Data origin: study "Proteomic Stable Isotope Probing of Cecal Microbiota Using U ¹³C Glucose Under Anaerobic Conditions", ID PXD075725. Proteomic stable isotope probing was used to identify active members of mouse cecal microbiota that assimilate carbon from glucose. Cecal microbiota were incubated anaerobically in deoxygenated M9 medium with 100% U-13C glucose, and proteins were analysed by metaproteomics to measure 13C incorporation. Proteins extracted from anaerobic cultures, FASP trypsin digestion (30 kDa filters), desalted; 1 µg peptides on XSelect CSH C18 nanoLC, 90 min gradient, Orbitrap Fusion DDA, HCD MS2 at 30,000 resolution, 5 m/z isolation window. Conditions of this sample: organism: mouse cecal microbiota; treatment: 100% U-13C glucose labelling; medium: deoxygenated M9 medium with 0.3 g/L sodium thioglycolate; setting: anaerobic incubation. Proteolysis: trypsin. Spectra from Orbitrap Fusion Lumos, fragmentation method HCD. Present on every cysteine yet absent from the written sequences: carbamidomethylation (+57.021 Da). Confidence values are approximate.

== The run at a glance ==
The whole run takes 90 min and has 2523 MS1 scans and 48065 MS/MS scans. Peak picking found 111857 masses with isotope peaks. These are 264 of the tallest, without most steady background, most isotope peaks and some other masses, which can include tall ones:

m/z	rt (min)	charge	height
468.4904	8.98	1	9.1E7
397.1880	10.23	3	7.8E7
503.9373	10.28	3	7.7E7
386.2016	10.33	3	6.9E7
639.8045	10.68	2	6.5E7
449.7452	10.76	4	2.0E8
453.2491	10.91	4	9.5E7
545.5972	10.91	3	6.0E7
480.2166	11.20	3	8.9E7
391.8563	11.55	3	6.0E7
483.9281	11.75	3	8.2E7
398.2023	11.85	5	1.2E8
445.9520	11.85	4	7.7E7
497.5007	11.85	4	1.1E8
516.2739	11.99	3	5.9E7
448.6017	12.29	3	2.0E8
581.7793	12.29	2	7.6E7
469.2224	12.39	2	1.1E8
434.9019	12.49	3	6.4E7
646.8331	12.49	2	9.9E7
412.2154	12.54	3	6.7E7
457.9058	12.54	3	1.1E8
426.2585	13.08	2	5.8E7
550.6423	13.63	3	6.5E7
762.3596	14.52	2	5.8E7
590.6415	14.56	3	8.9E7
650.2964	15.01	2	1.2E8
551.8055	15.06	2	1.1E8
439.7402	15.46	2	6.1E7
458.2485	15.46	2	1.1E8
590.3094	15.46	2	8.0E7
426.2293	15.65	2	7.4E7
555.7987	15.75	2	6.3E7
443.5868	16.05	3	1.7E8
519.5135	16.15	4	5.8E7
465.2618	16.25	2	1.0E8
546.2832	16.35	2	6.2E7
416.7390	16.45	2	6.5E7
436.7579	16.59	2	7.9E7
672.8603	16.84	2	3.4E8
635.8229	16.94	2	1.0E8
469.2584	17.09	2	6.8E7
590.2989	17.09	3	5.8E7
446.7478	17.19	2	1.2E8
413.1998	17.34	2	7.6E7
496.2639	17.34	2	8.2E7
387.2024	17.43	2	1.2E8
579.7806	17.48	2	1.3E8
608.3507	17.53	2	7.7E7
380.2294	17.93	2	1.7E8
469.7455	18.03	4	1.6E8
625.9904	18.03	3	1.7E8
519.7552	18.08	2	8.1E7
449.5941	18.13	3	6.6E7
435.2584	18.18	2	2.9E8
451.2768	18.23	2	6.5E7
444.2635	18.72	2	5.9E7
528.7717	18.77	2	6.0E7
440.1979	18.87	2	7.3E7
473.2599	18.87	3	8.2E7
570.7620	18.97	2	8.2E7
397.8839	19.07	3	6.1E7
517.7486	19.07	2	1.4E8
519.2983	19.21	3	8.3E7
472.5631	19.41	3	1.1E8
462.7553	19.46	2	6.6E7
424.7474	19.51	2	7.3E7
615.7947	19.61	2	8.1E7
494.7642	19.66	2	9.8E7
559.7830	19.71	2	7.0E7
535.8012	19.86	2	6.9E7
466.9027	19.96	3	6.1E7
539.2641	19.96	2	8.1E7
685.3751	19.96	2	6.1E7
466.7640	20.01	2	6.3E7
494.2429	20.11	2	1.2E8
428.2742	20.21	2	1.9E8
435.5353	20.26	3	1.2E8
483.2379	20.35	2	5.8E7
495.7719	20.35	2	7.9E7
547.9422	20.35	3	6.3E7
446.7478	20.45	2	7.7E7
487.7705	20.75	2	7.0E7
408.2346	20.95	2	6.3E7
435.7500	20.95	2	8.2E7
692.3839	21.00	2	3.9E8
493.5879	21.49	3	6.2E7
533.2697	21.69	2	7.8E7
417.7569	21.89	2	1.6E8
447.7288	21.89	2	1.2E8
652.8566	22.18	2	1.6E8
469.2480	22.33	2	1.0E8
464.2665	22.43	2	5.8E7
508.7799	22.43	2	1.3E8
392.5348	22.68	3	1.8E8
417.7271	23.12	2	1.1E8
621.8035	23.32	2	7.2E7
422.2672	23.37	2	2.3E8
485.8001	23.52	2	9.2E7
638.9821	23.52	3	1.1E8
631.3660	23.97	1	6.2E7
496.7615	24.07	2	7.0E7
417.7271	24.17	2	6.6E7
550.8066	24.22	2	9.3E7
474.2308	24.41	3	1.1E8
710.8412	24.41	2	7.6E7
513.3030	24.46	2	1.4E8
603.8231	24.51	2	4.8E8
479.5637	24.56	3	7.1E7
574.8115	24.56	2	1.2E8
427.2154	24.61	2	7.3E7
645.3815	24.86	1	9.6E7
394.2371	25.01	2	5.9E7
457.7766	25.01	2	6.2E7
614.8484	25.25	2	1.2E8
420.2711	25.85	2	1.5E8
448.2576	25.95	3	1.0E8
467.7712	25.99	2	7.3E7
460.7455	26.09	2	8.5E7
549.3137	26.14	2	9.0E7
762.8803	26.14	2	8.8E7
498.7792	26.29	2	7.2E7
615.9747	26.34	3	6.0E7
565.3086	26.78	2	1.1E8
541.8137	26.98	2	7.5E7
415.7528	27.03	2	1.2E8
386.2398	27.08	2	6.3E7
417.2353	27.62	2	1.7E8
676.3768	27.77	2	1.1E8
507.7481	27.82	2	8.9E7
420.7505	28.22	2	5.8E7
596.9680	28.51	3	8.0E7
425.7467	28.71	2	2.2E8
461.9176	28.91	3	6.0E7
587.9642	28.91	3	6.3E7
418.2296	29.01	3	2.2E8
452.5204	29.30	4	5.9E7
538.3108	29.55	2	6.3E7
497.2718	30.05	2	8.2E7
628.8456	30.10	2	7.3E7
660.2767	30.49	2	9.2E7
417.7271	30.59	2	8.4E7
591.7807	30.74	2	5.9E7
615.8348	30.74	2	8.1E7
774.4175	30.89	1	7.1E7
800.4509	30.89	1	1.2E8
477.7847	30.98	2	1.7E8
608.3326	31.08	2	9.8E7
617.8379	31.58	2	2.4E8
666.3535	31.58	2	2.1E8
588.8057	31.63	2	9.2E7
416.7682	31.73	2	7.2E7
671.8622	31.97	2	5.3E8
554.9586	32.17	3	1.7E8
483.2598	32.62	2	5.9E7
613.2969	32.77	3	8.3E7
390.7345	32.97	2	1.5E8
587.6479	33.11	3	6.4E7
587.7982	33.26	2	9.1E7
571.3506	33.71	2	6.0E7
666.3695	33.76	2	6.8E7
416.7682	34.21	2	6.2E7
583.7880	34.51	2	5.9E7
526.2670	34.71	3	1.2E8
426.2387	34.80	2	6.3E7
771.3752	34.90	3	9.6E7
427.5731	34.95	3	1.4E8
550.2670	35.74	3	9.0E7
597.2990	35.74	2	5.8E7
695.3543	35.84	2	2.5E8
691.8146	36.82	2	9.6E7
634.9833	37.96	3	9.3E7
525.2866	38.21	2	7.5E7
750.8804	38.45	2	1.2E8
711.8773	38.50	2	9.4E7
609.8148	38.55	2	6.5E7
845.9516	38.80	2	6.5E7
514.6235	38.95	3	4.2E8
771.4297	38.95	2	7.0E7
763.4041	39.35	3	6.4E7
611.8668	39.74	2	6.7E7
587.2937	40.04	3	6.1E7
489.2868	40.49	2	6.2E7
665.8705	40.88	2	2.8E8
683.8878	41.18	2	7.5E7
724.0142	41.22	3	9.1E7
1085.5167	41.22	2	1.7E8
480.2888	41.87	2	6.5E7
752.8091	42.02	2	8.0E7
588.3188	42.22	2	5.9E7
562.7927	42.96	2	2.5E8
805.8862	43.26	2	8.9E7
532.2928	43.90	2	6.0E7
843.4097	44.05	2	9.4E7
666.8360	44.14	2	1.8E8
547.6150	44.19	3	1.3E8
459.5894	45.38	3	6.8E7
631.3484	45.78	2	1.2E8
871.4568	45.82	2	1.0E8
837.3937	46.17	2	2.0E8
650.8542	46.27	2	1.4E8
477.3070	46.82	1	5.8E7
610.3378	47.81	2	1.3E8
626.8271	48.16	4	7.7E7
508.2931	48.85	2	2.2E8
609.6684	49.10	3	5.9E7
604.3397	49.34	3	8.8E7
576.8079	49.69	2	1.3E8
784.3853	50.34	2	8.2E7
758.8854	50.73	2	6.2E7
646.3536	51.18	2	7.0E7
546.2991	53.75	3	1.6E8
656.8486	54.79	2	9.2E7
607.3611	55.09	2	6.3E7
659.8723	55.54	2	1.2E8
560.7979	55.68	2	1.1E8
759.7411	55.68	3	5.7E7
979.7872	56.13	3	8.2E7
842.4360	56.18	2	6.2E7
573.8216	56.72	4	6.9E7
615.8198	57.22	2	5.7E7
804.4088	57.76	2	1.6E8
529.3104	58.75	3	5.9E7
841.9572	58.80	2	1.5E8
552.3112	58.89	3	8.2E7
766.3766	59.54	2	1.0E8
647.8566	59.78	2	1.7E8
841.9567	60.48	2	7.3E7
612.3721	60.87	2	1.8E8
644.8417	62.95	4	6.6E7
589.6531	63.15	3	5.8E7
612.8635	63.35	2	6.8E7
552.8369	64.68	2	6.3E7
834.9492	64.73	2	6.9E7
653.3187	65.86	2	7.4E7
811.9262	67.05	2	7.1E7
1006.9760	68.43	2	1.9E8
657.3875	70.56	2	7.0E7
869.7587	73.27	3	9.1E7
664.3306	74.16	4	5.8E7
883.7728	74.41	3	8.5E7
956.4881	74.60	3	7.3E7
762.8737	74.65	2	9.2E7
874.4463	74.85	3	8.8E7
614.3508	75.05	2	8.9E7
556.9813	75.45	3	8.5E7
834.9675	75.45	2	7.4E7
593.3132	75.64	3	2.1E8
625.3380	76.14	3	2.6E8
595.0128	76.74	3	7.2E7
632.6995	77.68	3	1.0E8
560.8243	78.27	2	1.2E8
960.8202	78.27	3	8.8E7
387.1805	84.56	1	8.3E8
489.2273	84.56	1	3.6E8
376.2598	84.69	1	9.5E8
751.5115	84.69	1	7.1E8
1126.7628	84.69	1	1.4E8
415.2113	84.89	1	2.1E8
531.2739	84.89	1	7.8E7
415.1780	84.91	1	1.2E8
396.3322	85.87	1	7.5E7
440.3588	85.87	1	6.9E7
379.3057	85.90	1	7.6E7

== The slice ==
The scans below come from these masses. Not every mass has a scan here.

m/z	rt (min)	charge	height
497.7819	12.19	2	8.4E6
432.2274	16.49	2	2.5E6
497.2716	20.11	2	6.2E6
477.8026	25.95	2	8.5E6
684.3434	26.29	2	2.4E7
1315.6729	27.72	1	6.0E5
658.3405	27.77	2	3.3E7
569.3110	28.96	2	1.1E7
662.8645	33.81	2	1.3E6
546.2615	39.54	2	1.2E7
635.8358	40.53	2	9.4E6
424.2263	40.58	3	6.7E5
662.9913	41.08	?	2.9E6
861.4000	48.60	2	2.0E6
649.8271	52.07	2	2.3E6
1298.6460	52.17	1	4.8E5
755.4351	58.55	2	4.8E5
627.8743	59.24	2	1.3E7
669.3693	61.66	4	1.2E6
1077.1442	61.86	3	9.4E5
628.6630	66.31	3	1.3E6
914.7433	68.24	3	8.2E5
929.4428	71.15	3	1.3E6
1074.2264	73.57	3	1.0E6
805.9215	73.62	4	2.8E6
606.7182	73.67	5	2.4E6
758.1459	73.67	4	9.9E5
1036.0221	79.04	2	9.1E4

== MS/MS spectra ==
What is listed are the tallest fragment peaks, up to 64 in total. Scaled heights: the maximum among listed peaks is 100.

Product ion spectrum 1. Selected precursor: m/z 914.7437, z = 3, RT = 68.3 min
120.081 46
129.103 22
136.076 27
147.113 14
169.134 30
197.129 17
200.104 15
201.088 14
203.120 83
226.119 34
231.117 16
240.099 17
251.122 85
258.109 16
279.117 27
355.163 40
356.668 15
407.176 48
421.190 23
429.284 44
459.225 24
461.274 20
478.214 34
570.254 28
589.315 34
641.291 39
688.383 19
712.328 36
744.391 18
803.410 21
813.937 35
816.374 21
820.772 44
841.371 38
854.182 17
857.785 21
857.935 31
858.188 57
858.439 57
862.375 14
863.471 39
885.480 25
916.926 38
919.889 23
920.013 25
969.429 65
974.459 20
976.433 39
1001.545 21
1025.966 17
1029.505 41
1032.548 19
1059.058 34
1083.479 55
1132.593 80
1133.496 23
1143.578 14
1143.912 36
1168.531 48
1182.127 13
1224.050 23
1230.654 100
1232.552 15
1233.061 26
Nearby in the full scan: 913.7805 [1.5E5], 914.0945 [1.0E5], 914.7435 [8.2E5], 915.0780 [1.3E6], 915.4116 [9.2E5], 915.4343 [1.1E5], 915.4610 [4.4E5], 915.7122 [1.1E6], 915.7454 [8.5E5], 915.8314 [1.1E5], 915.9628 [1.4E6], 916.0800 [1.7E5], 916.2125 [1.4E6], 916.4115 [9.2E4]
Top candidate: FMQAVDVLDCLGCGNCVDVCPGKK (99%)
Annotated peaks: 120.081: Imm-F, 129.103: y1-H2O, 147.113: y1, 251.122: a2, 279.117: b2, 407.176: b3, 429.284: y4, 478.214: b4, 589.315: y5, 688.383: y6, 803.410: y7, 862.375: y15^2, 919.889: y16^2, 976.433: y17^2, 1025.966: y18^2, 1083.479: y19^2, 1168.531: y21^2, 1224.050: y22-NH3^2, 1232.552: y22^2, 1233.061: y22^2+i

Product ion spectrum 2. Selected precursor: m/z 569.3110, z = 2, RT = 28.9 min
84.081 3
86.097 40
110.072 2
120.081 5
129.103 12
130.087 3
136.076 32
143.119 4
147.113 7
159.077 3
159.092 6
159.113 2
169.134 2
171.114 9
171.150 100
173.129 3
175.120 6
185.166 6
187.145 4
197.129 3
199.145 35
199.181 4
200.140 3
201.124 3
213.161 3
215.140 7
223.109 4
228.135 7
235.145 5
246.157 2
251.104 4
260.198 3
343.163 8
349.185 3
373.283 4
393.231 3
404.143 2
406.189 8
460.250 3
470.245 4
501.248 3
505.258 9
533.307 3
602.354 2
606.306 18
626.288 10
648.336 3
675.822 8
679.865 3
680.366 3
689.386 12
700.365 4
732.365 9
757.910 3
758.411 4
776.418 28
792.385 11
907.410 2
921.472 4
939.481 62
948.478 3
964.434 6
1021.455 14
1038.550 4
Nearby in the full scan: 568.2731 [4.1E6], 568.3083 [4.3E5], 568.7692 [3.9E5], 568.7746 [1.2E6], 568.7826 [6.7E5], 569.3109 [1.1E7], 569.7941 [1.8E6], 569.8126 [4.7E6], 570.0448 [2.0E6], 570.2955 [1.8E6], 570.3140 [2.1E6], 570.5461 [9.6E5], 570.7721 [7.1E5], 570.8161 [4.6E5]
Top candidate: no confident match

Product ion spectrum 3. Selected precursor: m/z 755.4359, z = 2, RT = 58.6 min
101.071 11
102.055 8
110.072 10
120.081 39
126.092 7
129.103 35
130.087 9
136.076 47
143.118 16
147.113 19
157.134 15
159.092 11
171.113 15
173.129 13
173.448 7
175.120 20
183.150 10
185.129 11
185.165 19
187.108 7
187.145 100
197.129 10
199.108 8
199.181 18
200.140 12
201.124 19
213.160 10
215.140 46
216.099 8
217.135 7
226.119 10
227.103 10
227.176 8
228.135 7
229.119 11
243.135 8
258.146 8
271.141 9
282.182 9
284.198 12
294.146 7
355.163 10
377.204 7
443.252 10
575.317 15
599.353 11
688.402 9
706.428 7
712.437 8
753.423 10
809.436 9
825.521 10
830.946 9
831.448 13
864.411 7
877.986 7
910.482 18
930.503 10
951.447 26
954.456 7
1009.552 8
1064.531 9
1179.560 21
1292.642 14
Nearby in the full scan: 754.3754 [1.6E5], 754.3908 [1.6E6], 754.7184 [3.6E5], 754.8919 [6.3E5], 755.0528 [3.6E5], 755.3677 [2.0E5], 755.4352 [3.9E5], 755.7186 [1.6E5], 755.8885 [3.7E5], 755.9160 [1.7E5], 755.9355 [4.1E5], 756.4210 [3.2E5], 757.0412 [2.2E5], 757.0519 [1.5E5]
Top candidate: ALAQDSVLLGAIGGPK (85%) / anything else (15%)
Annotated peaks: 101.071: Imm-Q, 129.103: y1-H2O, 130.087: y1-NH3, 147.113: y1, 157.134: a2, 185.129: b2, 599.353: y7, 712.437: y8, 825.521: y9

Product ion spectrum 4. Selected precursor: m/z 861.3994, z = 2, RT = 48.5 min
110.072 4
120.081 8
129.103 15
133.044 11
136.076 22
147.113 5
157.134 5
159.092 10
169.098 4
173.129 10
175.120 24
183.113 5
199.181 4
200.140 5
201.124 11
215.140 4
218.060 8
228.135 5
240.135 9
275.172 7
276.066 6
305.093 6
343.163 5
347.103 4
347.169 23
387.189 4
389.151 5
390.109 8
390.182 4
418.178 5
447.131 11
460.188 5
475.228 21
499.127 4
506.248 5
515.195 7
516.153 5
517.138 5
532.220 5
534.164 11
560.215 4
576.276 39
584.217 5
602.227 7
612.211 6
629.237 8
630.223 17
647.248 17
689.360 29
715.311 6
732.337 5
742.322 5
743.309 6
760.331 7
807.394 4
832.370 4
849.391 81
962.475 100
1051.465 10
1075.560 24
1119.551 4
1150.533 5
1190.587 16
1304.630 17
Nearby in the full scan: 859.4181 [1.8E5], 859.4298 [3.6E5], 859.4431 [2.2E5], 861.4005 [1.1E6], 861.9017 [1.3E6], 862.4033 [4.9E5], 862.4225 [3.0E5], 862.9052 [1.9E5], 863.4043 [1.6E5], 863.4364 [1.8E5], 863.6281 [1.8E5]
Top candidate: LSGCNDILCLTQGDR (99%)
Annotated peaks: 133.044: Imm-C(cam), 173.129: a2, 175.120: y1, 183.113: b2-H2O, 201.124: b2, 215.140: int LT, 218.060: int GC, 240.135: b3-H2O, 305.093: int SGC, 343.163: int NDI, 347.169: y3, 390.109: int CND, 390.182: a4, 418.178: b4, 447.131: int GCND, 475.228: y4, 515.195: b5-NH3, 532.220: b5, 576.276: y5, 629.237: b6-H2O, 630.223: b6-NH3, 647.248: b6, 689.360: y6, 732.337: a7, 742.322: b7-H2O, 743.309: b7-NH3, 760.331: b7, 832.370: y7-NH3, 849.391: y7, 962.475: y8, 1075.560: y9, 1190.587: y10, 1304.630: y11

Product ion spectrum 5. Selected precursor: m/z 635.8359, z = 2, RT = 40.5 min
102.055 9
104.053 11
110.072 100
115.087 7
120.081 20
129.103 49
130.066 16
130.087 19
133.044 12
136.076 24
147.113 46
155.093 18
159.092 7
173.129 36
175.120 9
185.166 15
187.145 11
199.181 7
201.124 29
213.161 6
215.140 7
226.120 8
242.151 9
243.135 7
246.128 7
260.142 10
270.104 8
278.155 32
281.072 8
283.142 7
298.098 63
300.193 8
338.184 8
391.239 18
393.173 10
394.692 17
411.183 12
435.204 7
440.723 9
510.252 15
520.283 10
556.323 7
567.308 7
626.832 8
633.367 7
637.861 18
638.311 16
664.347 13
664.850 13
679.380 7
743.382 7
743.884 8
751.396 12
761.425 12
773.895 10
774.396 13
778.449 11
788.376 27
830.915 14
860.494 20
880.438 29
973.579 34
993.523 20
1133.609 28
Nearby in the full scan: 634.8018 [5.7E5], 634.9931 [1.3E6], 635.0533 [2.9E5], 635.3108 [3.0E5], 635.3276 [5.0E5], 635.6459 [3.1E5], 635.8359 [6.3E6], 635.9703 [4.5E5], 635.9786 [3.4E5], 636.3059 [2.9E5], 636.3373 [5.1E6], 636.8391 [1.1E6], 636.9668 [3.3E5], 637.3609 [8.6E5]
Top candidate: HCLVQLELMK (99%)
Annotated peaks: 102.055: Imm-E, 104.053: Imm-M, 110.072: Imm-H, 129.103: y1-H2O, 130.087: y1-NH3, 133.044: Imm-C(cam), 147.113: y1, 185.166: int LV-CO, 213.161: int LV, 215.140: int LE-CO, 242.151: int QL, 243.135: int LE, 260.142: y2-H2O, 270.104: a2, 278.155: y2, 298.098: b2, 391.239: y3, 393.173: b3-H2O, 411.183: b3, 440.723: b7^2, 510.252: b4, 520.283: y4, 567.308: y9^2, 626.832: p-H2O^2, 633.367: y5, 638.311: b5, 751.396: b6, 761.425: y6, 860.494: y7, 880.438: b7, 973.579: y8, 993.523: b8, 1133.609: y9

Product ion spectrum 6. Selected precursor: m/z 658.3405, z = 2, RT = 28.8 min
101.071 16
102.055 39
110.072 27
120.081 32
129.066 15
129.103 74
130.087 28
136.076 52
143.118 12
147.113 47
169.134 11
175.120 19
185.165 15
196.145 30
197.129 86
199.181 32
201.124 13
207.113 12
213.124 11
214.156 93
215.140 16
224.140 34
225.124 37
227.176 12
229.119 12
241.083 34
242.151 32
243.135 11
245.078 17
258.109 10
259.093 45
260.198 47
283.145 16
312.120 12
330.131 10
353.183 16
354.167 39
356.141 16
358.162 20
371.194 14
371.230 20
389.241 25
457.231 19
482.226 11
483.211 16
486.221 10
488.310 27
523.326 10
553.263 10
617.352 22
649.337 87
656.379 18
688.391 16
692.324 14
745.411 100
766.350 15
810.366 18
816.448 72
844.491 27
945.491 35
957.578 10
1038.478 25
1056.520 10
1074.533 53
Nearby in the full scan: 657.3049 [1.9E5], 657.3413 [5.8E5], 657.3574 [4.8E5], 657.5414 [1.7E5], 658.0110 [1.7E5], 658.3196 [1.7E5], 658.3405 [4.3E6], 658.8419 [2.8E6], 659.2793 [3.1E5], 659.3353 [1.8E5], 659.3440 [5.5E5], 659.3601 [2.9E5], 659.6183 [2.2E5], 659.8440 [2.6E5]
Top candidate: QLEEAGAEVELK (99%)
Annotated peaks: 101.071: a1, 102.055: Imm-E, 129.066: int AG, 129.103: y1-H2O, 130.087: y1-NH3, 147.113: y1, 201.124: int EV-CO, 214.156: a2, 215.140: int LE-CO, 224.140: b2-H2O, 225.124: b2-NH3, 229.119: int EV, 241.083: int EE-H2O, 242.151: b2, 243.135: int LE, 258.109: int EAG, 259.093: int EE, 260.198: y2, 312.120: int EEA-H2O, 330.131: int EEA, 353.183: b3-H2O, 354.167: b3-NH3, 358.162: int EVE, 371.194: b3, 371.230: y3-H2O, 389.241: y3, 482.226: b4-H2O, 483.211: b4-NH3, 488.310: y4, 553.263: b5-H2O, 617.352: y5, 649.337: p-H2O^2, 688.391: y6, 745.411: y7, 810.366: b8-H2O, 816.448: y8, 945.491: y9, 1038.478: b10-H2O, 1056.520: y10-H2O, 1074.533: y10

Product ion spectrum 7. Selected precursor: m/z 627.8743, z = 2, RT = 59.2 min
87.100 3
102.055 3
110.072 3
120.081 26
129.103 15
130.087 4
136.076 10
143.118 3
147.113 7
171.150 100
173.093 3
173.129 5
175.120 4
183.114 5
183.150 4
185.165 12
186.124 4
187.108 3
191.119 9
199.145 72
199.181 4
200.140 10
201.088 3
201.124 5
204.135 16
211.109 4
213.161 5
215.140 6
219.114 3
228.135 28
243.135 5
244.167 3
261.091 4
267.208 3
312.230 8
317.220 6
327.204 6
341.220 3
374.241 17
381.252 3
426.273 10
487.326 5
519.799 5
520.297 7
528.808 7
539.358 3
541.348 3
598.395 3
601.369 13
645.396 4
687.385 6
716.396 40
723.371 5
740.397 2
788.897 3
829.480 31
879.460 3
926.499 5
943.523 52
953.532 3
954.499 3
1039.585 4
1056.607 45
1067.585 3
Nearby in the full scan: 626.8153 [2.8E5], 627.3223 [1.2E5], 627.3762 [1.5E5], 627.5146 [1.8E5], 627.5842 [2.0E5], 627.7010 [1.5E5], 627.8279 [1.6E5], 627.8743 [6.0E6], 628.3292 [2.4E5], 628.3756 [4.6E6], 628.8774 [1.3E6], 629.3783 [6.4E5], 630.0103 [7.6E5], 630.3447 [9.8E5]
Top candidate: VVINIDNLGLGK (99%)
Annotated peaks: 129.103: y1-H2O, 130.087: y1-NH3, 147.113: y1, 171.150: a2, 185.165: int VI-CO, 186.124: y2-H2O, 187.108: y2-NH3, 199.145: b2, 200.140: int IN-CO, 204.135: y2, 213.161: int VI, 228.135: int IN, 312.230: b3, 317.220: y3, 327.204: int VIN, 341.220: int INI, 374.241: y4, 426.273: b4, 487.326: y5, 519.799: y10-H2O^2, 520.297: y10-NH3^2, 528.808: y10^2, 539.358: b5, 601.369: y6, 716.396: y7, 829.480: y8, 926.499: y9-NH3, 943.523: y9, 1039.585: y10-NH3, 1056.607: y10

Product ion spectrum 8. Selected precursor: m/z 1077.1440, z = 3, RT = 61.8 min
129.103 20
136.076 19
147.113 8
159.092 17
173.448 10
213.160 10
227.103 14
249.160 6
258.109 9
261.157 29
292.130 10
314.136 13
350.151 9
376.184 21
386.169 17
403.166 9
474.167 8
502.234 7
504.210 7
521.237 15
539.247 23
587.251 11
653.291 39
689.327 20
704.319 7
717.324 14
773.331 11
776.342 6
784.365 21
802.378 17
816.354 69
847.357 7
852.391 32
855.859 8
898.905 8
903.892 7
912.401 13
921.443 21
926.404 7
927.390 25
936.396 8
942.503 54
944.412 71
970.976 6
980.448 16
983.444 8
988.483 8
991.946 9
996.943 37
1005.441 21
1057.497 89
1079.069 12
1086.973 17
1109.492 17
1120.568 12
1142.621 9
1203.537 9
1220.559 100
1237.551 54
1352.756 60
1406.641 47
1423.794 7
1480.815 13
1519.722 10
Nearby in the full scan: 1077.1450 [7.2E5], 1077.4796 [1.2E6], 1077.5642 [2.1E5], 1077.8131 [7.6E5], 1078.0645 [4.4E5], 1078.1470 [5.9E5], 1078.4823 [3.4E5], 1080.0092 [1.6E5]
Top candidate: YKDN(-nh3)EAFKEEPESCLWYLQYNYDNK (55%) / anything else (45%)
Annotated peaks: 129.103: y1-H2O, 136.076: Imm-Y, 147.113: y1, 159.092: Imm-W, 227.103: int EP, 261.157: y2, 292.130: int QY, 314.136: int PES, 350.151: int WY, 376.184: y3, 474.167: int PESC, 504.210: b4, 521.237: y4-H2O, 539.247: y4, 587.251: int PESCL, 653.291: y5, 773.331: int PESCLW, 816.354: y6, 855.859: b14^2, 912.401: b15^2, 926.404: y7-H2O, 927.390: y7-NH3, 944.412: y7, 996.943: y15^2, 1005.441: b16^2, 1057.497: y8, 1086.973: b17^2, 1203.537: y9-NH3, 1220.559: y9, 1237.551: b10, 1406.641: y10, 1519.722: y11

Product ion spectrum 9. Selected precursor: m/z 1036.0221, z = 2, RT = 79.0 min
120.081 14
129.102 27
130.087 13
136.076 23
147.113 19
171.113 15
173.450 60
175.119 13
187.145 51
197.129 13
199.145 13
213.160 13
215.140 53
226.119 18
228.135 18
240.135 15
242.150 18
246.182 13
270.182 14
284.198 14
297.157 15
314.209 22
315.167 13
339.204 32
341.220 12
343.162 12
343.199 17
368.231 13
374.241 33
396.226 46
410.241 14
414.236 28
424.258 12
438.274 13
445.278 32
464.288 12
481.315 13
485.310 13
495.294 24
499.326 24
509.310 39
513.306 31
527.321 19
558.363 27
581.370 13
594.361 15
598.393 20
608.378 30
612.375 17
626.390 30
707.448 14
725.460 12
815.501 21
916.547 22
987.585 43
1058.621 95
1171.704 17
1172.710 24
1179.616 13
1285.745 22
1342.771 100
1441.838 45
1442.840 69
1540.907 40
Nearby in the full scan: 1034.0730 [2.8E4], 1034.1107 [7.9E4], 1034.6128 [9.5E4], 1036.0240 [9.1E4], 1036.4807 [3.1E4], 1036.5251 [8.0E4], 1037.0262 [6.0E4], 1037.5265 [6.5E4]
Top candidate: unidentified

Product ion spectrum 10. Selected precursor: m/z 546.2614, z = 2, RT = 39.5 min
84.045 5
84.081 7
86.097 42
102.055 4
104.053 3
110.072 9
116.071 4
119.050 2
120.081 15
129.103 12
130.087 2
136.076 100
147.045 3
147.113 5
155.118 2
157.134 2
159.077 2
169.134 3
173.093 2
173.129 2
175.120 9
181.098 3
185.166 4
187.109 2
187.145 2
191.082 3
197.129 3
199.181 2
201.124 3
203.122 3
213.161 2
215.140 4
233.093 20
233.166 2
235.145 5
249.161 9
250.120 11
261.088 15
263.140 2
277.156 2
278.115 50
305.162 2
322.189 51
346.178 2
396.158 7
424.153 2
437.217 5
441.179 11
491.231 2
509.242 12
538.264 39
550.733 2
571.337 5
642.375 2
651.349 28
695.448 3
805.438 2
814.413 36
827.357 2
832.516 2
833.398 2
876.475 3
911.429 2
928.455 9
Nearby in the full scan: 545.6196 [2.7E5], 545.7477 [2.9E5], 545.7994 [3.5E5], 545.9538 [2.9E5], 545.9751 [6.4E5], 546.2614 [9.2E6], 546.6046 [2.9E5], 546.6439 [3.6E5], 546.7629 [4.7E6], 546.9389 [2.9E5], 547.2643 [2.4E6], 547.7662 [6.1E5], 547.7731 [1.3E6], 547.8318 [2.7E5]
Top candidate: YNYITDFR (98%)
Annotated peaks: 86.097: Imm-L/I, 120.081: Imm-F, 136.076: Imm-Y, 175.120: y1, 187.145: int IT-CO, 197.129: int IT-H2O, 215.140: int IT, 249.161: int YI-CO, 250.120: a2, 261.088: b2-NH3, 277.156: int YI, 278.115: b2, 305.162: y2-NH3, 322.189: y2, 424.153: b3-NH3, 437.217: y3, 441.179: b3, 538.264: y4, 651.349: y5, 814.413: y6, 911.429: y7-NH3, 928.455: y7

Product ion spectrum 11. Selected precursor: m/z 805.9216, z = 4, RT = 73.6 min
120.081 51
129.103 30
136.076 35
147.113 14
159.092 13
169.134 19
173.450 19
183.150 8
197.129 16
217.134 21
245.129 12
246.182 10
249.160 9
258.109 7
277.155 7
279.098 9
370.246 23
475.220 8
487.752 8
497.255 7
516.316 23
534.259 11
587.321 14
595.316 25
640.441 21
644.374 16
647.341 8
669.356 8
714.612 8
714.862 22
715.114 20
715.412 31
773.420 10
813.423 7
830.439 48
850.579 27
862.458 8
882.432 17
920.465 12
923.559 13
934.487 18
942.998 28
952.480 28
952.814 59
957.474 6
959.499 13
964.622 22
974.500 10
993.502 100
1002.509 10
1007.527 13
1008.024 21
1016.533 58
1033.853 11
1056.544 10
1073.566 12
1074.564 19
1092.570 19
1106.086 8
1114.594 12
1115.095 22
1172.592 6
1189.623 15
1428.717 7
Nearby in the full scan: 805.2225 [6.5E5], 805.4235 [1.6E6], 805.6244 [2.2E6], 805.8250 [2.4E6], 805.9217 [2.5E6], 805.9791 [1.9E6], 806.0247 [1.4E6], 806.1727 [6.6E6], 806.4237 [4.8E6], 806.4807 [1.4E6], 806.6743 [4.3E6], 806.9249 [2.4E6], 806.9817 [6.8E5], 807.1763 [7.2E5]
Top candidate: QKLPSDFSAVWSVKPVDFPVYDAQGNVVK (99%)
Annotated peaks: 120.081: b2-H2O^2, 129.103: y1-H2O, 136.076: Imm-Y, 147.113: y1, 159.092: Imm-W, 169.134: int PV-CO, 197.129: int PV, 217.134: int FP-CO, 245.129: int FP, 246.182: y2, 279.098: int YD, 370.246: b3, 475.220: int PVYD, 487.752: b9^2, 497.255: y9^2, 516.316: y5, 595.316: y11^2, 644.374: y6, 669.356: b6, 714.862: b13-NH3^2, 715.412: y7, 773.420: y21^3, 830.439: y8, 934.487: b17-NH3^2, 942.998: b17^2, 957.474: b9-NH3, 974.500: b9, 993.502: y9, 1007.527: b18-H2O^2, 1008.024: b18-NH3^2, 1016.533: b18^2, 1056.544: b10-NH3, 1073.566: b10, 1074.564: y19^2, 1092.570: y10, 1106.086: b20-NH3^2, 1114.594: b20^2, 1115.095: y20-H2O^2, 1172.592: y11-NH3, 1189.623: y11, 1428.717: b13-NH3

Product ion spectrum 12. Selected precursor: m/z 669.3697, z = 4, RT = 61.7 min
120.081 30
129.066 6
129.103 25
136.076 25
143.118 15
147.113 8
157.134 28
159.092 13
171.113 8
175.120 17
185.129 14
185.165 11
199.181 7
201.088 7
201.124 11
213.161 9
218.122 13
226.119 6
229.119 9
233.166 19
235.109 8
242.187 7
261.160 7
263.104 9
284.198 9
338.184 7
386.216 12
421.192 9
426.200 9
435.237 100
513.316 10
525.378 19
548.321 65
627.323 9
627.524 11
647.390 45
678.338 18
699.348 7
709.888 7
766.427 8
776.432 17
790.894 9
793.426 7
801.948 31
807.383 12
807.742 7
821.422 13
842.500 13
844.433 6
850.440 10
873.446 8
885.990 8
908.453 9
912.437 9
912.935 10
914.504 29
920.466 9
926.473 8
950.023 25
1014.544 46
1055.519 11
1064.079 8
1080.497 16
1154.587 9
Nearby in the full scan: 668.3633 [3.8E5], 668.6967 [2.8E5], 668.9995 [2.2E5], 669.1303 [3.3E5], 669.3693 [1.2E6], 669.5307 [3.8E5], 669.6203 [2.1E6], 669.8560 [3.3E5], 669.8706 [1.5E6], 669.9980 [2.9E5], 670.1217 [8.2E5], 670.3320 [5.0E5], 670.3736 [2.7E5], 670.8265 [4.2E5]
Top candidate: AVIKLPDNITTDHIAPAGAEVLPYR (99%)
Annotated peaks: 129.066: int AG, 136.076: Imm-Y, 143.118: a2, 157.134: int IA-CO, 171.113: b2, 175.120: y1, 185.129: int IA, 185.165: int VI-CO, 201.088: int AE, 201.124: int EV-CO, 213.161: int VI, 218.122: y3^2, 226.119: int PAG, 229.119: int EV, 242.187: int IK, 284.198: b3, 338.184: y2, 426.200: int PAGAE, 435.237: y3, 525.378: b5, 548.321: y4, 647.390: y5, 709.888: b13^2, 766.427: b14^2, 776.432: y6, 801.948: b15^2, 885.990: b17^2, 914.504: b18^2, 950.023: b19^2, 1014.544: b20^2, 1064.079: b21^2

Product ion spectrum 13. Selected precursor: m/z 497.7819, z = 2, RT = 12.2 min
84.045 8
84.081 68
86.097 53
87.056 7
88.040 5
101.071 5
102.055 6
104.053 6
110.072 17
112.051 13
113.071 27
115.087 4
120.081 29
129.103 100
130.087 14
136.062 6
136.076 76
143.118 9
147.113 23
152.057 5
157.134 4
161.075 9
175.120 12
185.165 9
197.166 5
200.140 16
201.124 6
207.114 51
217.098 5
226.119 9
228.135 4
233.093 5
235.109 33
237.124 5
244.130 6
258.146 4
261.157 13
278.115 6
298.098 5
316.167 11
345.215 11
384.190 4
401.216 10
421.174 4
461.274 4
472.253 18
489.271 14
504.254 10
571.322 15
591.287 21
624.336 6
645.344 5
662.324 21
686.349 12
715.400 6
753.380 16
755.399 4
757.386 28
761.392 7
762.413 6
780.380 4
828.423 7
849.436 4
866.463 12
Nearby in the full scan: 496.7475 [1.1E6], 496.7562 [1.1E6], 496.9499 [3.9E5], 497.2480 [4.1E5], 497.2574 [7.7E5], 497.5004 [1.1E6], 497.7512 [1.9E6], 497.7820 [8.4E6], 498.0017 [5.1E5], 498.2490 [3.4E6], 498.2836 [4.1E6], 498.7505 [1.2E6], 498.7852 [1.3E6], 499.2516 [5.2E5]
Top candidate: KLEYSINK (99%)
Annotated peaks: 84.045: Imm-E-H2O, 84.081: Imm-K-NH3, 86.097: Imm-L/I, 87.056: Imm-N, 102.055: Imm-E, 129.103: y1-H2O, 130.087: y1-NH3, 136.076: Imm-Y, 147.113: y1, 244.130: y2-NH3, 261.157: y2, 461.274: y4, 489.271: p-NH3^2, 624.336: y5, 753.380: y6, 849.436: y7-NH3, 866.463: y7
Another precursor seems to contribute: YAADVAPER/2 at m/z 496.25, with 175.120: y1, 235.109: b2, 401.216: y3, 421.174: b4, 472.253: y4, 571.322: y5, 686.349: y6, 757.386: y7, 828.423: y8

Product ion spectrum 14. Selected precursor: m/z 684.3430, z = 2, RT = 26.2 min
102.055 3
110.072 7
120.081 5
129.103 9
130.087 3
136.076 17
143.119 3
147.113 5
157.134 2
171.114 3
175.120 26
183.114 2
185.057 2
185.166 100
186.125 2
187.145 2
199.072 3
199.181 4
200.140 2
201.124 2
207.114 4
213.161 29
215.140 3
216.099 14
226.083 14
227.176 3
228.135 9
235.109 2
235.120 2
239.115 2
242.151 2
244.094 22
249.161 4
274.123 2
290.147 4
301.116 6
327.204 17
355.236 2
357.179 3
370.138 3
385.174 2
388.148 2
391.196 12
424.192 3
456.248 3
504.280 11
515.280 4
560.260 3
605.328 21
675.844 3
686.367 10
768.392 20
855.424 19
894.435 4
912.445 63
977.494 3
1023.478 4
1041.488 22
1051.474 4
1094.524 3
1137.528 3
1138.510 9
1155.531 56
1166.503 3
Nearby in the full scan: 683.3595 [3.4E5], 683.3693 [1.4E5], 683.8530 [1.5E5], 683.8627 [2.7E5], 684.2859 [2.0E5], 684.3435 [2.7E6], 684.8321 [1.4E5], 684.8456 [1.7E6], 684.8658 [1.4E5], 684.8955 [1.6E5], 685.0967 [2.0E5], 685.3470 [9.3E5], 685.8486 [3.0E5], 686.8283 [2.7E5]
Top candidate: VINEGSYTLTDR (99%)
Annotated peaks: 102.055: Imm-E, 136.076: Imm-Y, 175.120: y1, 185.166: a2, 187.145: int TL-CO, 200.140: int IN-CO, 213.161: b2, 215.140: int TL, 216.099: int NE-CO, 226.083: int NE-H2O, 228.135: int IN, 244.094: int NE, 290.147: y2, 301.116: int NEG, 327.204: b3, 357.179: int INE, 388.148: int NEGS, 391.196: y3, 456.248: b4, 504.280: y4, 605.328: y5, 768.392: y6, 855.424: y7, 894.435: y8-H2O, 912.445: y8, 977.494: b9, 1023.478: y9-H2O, 1041.488: y9, 1137.528: y10-H2O, 1138.510: y10-NH3, 1155.531: y10

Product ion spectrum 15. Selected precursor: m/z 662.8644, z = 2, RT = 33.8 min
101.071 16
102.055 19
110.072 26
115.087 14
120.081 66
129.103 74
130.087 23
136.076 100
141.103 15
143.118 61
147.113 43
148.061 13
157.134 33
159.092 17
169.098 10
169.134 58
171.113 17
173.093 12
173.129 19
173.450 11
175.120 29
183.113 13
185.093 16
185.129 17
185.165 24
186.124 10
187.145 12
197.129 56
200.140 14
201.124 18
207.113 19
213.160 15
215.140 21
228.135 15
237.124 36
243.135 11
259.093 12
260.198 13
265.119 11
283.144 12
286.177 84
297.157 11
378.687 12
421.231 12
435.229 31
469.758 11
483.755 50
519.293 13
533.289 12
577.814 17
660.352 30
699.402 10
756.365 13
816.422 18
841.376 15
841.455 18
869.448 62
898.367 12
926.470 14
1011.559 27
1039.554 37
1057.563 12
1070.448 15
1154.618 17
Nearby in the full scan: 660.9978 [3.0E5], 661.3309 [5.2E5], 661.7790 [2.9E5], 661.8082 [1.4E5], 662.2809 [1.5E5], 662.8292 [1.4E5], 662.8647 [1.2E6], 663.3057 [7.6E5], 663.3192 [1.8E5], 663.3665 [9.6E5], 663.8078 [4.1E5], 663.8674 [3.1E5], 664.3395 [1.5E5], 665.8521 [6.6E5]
Top candidate: GLPSATRENLPVA (55%) / anything else (45%)
Annotated peaks: 102.055: Imm-E, 143.118: a2, 171.113: b2, 286.177: y3, 577.814: y11^2, 926.470: b9, 1011.559: a10, 1039.554: b10, 1057.563: y10, 1154.618: y11

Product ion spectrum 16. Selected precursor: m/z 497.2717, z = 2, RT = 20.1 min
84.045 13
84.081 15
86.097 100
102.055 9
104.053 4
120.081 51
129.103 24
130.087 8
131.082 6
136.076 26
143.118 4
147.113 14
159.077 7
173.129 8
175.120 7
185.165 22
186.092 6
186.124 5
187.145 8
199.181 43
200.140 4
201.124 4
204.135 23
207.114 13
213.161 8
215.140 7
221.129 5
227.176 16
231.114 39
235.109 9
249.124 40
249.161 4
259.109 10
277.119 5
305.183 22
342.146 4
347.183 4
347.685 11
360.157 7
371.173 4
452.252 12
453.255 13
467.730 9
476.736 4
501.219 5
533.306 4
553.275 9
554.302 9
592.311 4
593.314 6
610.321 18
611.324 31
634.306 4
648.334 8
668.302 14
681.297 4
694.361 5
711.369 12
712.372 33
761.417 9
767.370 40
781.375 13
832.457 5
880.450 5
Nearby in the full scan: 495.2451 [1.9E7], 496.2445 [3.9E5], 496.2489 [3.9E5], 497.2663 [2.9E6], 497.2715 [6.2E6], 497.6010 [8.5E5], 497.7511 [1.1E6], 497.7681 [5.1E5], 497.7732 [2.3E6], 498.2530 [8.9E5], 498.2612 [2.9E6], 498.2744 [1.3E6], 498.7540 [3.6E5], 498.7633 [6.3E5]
Top candidate: IIVDTYGGR (99%)
Annotated peaks: 86.097: Imm-L/I, 136.076: Imm-Y, 175.120: y1, 199.181: a2, 227.176: b2, 553.275: y5, 668.302: y6, 767.370: y7, 880.450: y8

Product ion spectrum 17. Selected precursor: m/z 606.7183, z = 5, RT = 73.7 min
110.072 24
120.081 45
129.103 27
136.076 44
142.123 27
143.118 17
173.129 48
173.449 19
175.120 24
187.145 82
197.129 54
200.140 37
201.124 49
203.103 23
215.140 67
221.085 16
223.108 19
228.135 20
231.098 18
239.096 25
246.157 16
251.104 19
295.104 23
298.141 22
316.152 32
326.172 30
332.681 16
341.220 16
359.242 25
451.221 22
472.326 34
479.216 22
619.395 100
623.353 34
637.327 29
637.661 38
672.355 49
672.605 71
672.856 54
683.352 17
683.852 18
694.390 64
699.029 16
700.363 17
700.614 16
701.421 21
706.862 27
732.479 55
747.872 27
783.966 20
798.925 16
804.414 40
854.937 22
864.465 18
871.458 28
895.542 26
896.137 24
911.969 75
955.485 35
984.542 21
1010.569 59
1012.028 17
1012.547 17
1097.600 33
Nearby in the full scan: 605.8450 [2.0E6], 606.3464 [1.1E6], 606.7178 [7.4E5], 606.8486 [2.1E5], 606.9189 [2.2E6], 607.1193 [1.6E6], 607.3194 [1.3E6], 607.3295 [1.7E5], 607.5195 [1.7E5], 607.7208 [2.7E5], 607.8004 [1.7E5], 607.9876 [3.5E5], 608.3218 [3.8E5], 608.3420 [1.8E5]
Top candidate: LTEPNRQPALSPEALHAMEHLAATYLR (90%)
Annotated peaks: 110.072: Imm-H, 136.076: Imm-Y, 175.120: y1, 187.145: a2, 197.129: b2-H2O, 215.140: b2, 298.141: int PEA, 326.172: b3-H2O, 623.353: y5, 637.327: y17^3, 637.661: y17^3+i, 694.390: y6, 706.862: y12^2, 798.925: y14^2, 854.937: y15-NH3^2, 896.137: y24^3, 911.969: y16^2, 955.485: y17^2, 1012.028: y18^2

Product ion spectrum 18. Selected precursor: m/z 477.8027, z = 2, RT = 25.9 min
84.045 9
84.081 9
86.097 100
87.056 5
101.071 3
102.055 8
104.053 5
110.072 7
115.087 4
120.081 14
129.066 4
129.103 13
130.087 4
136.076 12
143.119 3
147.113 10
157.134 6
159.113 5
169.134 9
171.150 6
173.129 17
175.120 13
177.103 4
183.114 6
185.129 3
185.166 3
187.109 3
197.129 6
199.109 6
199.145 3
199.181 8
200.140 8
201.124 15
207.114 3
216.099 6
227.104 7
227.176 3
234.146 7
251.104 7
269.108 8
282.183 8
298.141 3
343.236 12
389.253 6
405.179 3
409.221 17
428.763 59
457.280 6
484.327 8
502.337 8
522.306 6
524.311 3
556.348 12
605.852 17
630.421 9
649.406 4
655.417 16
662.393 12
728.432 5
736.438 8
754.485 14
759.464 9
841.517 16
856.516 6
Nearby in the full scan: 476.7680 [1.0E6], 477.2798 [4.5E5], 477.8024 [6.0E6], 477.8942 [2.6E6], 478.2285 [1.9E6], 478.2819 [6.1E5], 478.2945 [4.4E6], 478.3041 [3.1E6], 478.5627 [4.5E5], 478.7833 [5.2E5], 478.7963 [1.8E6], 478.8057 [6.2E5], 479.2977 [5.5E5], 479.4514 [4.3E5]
Top candidate: ISVVVNPVK (99%)
Annotated peaks: 84.081: Imm-K-NH3, 86.097: Imm-L/I, 87.056: Imm-N, 129.103: y1-H2O, 130.087: y1-NH3, 147.113: y1, 173.129: a2, 183.114: b2-H2O, 201.124: b2, 282.183: b3-H2O, 343.236: y3, 457.280: y4, 556.348: y5, 655.417: y6, 754.485: y7, 841.517: y8

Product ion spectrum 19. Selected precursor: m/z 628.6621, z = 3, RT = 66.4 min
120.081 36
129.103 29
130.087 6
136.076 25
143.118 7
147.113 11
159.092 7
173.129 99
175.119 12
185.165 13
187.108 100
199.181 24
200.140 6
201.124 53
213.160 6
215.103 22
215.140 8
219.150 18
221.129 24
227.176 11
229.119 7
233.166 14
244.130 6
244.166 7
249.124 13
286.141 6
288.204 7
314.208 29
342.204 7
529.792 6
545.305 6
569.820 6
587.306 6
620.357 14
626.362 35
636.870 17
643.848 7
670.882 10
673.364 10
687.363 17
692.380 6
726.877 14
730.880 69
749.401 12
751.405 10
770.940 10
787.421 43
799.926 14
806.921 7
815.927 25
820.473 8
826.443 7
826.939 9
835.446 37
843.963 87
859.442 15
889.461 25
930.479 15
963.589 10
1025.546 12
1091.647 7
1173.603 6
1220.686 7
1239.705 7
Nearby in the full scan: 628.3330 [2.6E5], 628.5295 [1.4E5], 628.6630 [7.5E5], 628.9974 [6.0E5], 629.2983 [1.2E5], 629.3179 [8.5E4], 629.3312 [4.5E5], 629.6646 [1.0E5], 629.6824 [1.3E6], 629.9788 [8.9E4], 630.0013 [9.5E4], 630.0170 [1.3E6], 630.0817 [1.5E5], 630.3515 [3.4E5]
Top candidate: DVATNYEQGLLELYKK (99%)
Annotated peaks: 129.103: y1-H2O, 130.087: y1-NH3, 136.076: Imm-Y, 147.113: y1, 187.108: a2, 215.103: b2, 286.141: b3, 692.380: y11^2, 749.401: y12^2, 799.926: y13^2, 826.443: y14-H2O^2, 826.939: y14-NH3^2, 835.446: y14^2, 963.589: y8, 1091.647: y9, 1220.686: y10

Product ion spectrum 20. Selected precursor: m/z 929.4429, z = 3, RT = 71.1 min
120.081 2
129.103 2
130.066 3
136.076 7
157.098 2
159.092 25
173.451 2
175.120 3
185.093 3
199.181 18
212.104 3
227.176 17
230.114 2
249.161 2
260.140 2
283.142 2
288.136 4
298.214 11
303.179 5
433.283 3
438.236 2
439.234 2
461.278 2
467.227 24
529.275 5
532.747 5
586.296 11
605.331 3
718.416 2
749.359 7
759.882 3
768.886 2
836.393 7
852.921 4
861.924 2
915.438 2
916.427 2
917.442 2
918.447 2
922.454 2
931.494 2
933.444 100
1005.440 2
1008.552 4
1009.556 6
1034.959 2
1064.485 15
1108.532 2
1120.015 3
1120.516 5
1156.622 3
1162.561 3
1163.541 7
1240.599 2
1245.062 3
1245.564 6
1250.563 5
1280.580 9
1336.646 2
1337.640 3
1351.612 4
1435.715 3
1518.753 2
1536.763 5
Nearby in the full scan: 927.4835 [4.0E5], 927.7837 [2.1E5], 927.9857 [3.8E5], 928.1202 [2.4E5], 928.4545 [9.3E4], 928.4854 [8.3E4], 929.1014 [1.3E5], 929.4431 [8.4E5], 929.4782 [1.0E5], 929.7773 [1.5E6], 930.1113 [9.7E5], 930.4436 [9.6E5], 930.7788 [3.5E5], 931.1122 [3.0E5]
Top candidate: ILAYSGLMDDKEVTWMPSYGPEQR (99%)
Annotated peaks: 136.076: Imm-Y, 157.098: int PS-CO, 159.092: Imm-W, 175.120: y1, 185.093: int PS, 199.181: a2, 227.176: b2, 260.140: int TW-CO, 288.136: int TW, 298.214: b3, 303.179: y2, 433.283: a4, 461.278: b4, 467.227: y8^2, 529.275: y4, 532.747: y9^2, 586.296: y5, 605.331: b6, 718.416: b7, 749.359: y6, 759.882: b14-H2O^2, 768.886: b14^2, 836.393: y7, 852.921: b15-H2O^2, 861.924: b15^2, 915.438: y8-H2O, 918.447: b16-H2O^2, 933.444: y8, 1034.959: y17^2, 1064.485: y9, 1120.015: y19^2, 1120.516: y19^2+i, 1245.062: y21^2, 1245.564: y21^2+i, 1250.563: y10, 1280.580: y22^2, 1336.646: b12, 1337.640: b12+i, 1351.612: y11, 1435.715: b13, 1518.753: b14-H2O, 1536.763: b14

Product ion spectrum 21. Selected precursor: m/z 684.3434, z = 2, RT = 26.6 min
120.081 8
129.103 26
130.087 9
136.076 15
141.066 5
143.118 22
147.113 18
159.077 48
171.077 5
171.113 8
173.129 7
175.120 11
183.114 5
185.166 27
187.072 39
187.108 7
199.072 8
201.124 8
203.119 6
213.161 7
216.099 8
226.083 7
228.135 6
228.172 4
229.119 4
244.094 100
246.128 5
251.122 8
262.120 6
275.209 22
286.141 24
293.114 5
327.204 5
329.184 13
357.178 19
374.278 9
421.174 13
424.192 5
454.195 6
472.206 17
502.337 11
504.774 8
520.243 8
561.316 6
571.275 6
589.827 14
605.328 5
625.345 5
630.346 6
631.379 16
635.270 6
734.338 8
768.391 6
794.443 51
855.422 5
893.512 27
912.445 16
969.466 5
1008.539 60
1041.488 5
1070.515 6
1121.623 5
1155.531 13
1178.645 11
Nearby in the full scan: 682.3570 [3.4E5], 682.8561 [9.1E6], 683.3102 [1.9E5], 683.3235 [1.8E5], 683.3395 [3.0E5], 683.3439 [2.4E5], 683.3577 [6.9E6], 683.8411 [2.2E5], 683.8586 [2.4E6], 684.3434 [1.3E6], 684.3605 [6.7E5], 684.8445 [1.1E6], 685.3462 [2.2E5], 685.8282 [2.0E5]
The same precursor as scan 14 and at about the same time. The peaks in common include scan 14's b3, y1, y5, y6, y7, y8, y9 and y10.
Top candidate: VINEGSYTLTDR (90%)
Annotated peaks: 136.076: Imm-Y, 175.120: y1, 185.166: a2, 213.161: b2, 327.204: b3, 605.328: y5, 768.391: y6, 855.422: y7, 912.445: y8, 1041.488: y9, 1155.531: y10

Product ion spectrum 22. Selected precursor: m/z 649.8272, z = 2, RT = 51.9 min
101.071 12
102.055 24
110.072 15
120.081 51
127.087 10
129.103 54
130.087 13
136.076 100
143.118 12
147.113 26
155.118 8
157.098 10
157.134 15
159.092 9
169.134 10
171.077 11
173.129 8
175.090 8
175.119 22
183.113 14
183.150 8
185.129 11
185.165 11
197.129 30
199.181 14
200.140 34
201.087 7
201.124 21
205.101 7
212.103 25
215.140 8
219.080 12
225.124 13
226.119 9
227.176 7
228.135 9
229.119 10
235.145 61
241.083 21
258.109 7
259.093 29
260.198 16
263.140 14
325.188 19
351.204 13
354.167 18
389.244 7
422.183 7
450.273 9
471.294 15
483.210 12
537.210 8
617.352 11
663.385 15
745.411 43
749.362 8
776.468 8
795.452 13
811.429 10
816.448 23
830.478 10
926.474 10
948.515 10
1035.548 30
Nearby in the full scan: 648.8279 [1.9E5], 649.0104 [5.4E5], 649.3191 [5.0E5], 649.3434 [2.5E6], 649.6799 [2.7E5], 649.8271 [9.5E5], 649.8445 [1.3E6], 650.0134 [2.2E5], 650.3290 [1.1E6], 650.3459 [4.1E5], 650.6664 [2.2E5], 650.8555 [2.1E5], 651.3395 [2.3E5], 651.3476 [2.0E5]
Compared with scan 6, the neutral mass is about 17.03 Da lighter. Recurring here: scan 6's y1, y2, y3, y5, y7 and y8. Shifted by that mass: scan 6's b2 to 225.124, b3 to 354.167.
Top candidate: (pyro)-QLEEAGAEVELK (99%)
Annotated peaks: 101.071: Imm-Q, 102.055: Imm-E, 129.103: y1-H2O, 130.087: y1-NH3, 147.113: y1, 197.129: a2, 225.124: b2, 260.198: y2, 354.167: b3, 389.244: y3, 483.210: b4, 617.352: y5, 745.411: y7, 816.448: y8
Another precursor seems to contribute: VYSGDIAAAVGFK/2 at m/z 649.34, with 263.140: b2, 351.204: y3, 450.273: y4, 663.385: y7, 776.468: y8, 948.515: y10, 1035.548: y11

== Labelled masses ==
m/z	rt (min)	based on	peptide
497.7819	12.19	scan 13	KLEYSINK
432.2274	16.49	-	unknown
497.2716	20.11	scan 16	IIVDTYGGR
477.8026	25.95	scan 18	ISVVVNPVK
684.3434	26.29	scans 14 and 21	VINEGSYTLTDR
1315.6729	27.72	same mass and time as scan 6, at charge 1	QLEEAGAEVELK
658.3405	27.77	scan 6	QLEEAGAEVELK
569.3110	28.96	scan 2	unknown
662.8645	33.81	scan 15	GLPSATRENLPVA (uncertain)
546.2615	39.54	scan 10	YNYITDFR
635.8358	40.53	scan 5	HCLVQLELMK
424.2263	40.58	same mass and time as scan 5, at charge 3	HCLVQLELMK
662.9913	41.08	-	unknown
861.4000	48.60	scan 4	LSGCNDILCLTQGDR
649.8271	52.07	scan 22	(pyro)-QLEEAGAEVELK
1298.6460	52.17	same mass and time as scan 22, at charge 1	(pyro)-QLEEAGAEVELK
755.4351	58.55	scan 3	ALAQDSVLLGAIGGPK
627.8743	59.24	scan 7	VVINIDNLGLGK
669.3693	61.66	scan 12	AVIKLPDNITTDHIAPAGAEVLPYR
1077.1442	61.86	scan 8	YKDN(-nh3)EAFKEEPESCLWYLQYNYDNK (uncertain)
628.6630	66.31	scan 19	DVATNYEQGLLELYKK
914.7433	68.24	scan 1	FMQAVDVLDCLGCGNCVDVCPGKK
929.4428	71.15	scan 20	ILAYSGLMDDKEVTWMPSYGPEQR
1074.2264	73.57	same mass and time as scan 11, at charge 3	QKLPSDFSAVWSVKPVDFPVYDAQGNVVK
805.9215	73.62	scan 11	QKLPSDFSAVWSVKPVDFPVYDAQGNVVK
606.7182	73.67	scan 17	LTEPNRQPALSPEALHAMEHLAATYLR
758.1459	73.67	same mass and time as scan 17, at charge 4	LTEPNRQPALSPEALHAMEHLAATYLR
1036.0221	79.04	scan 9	unknown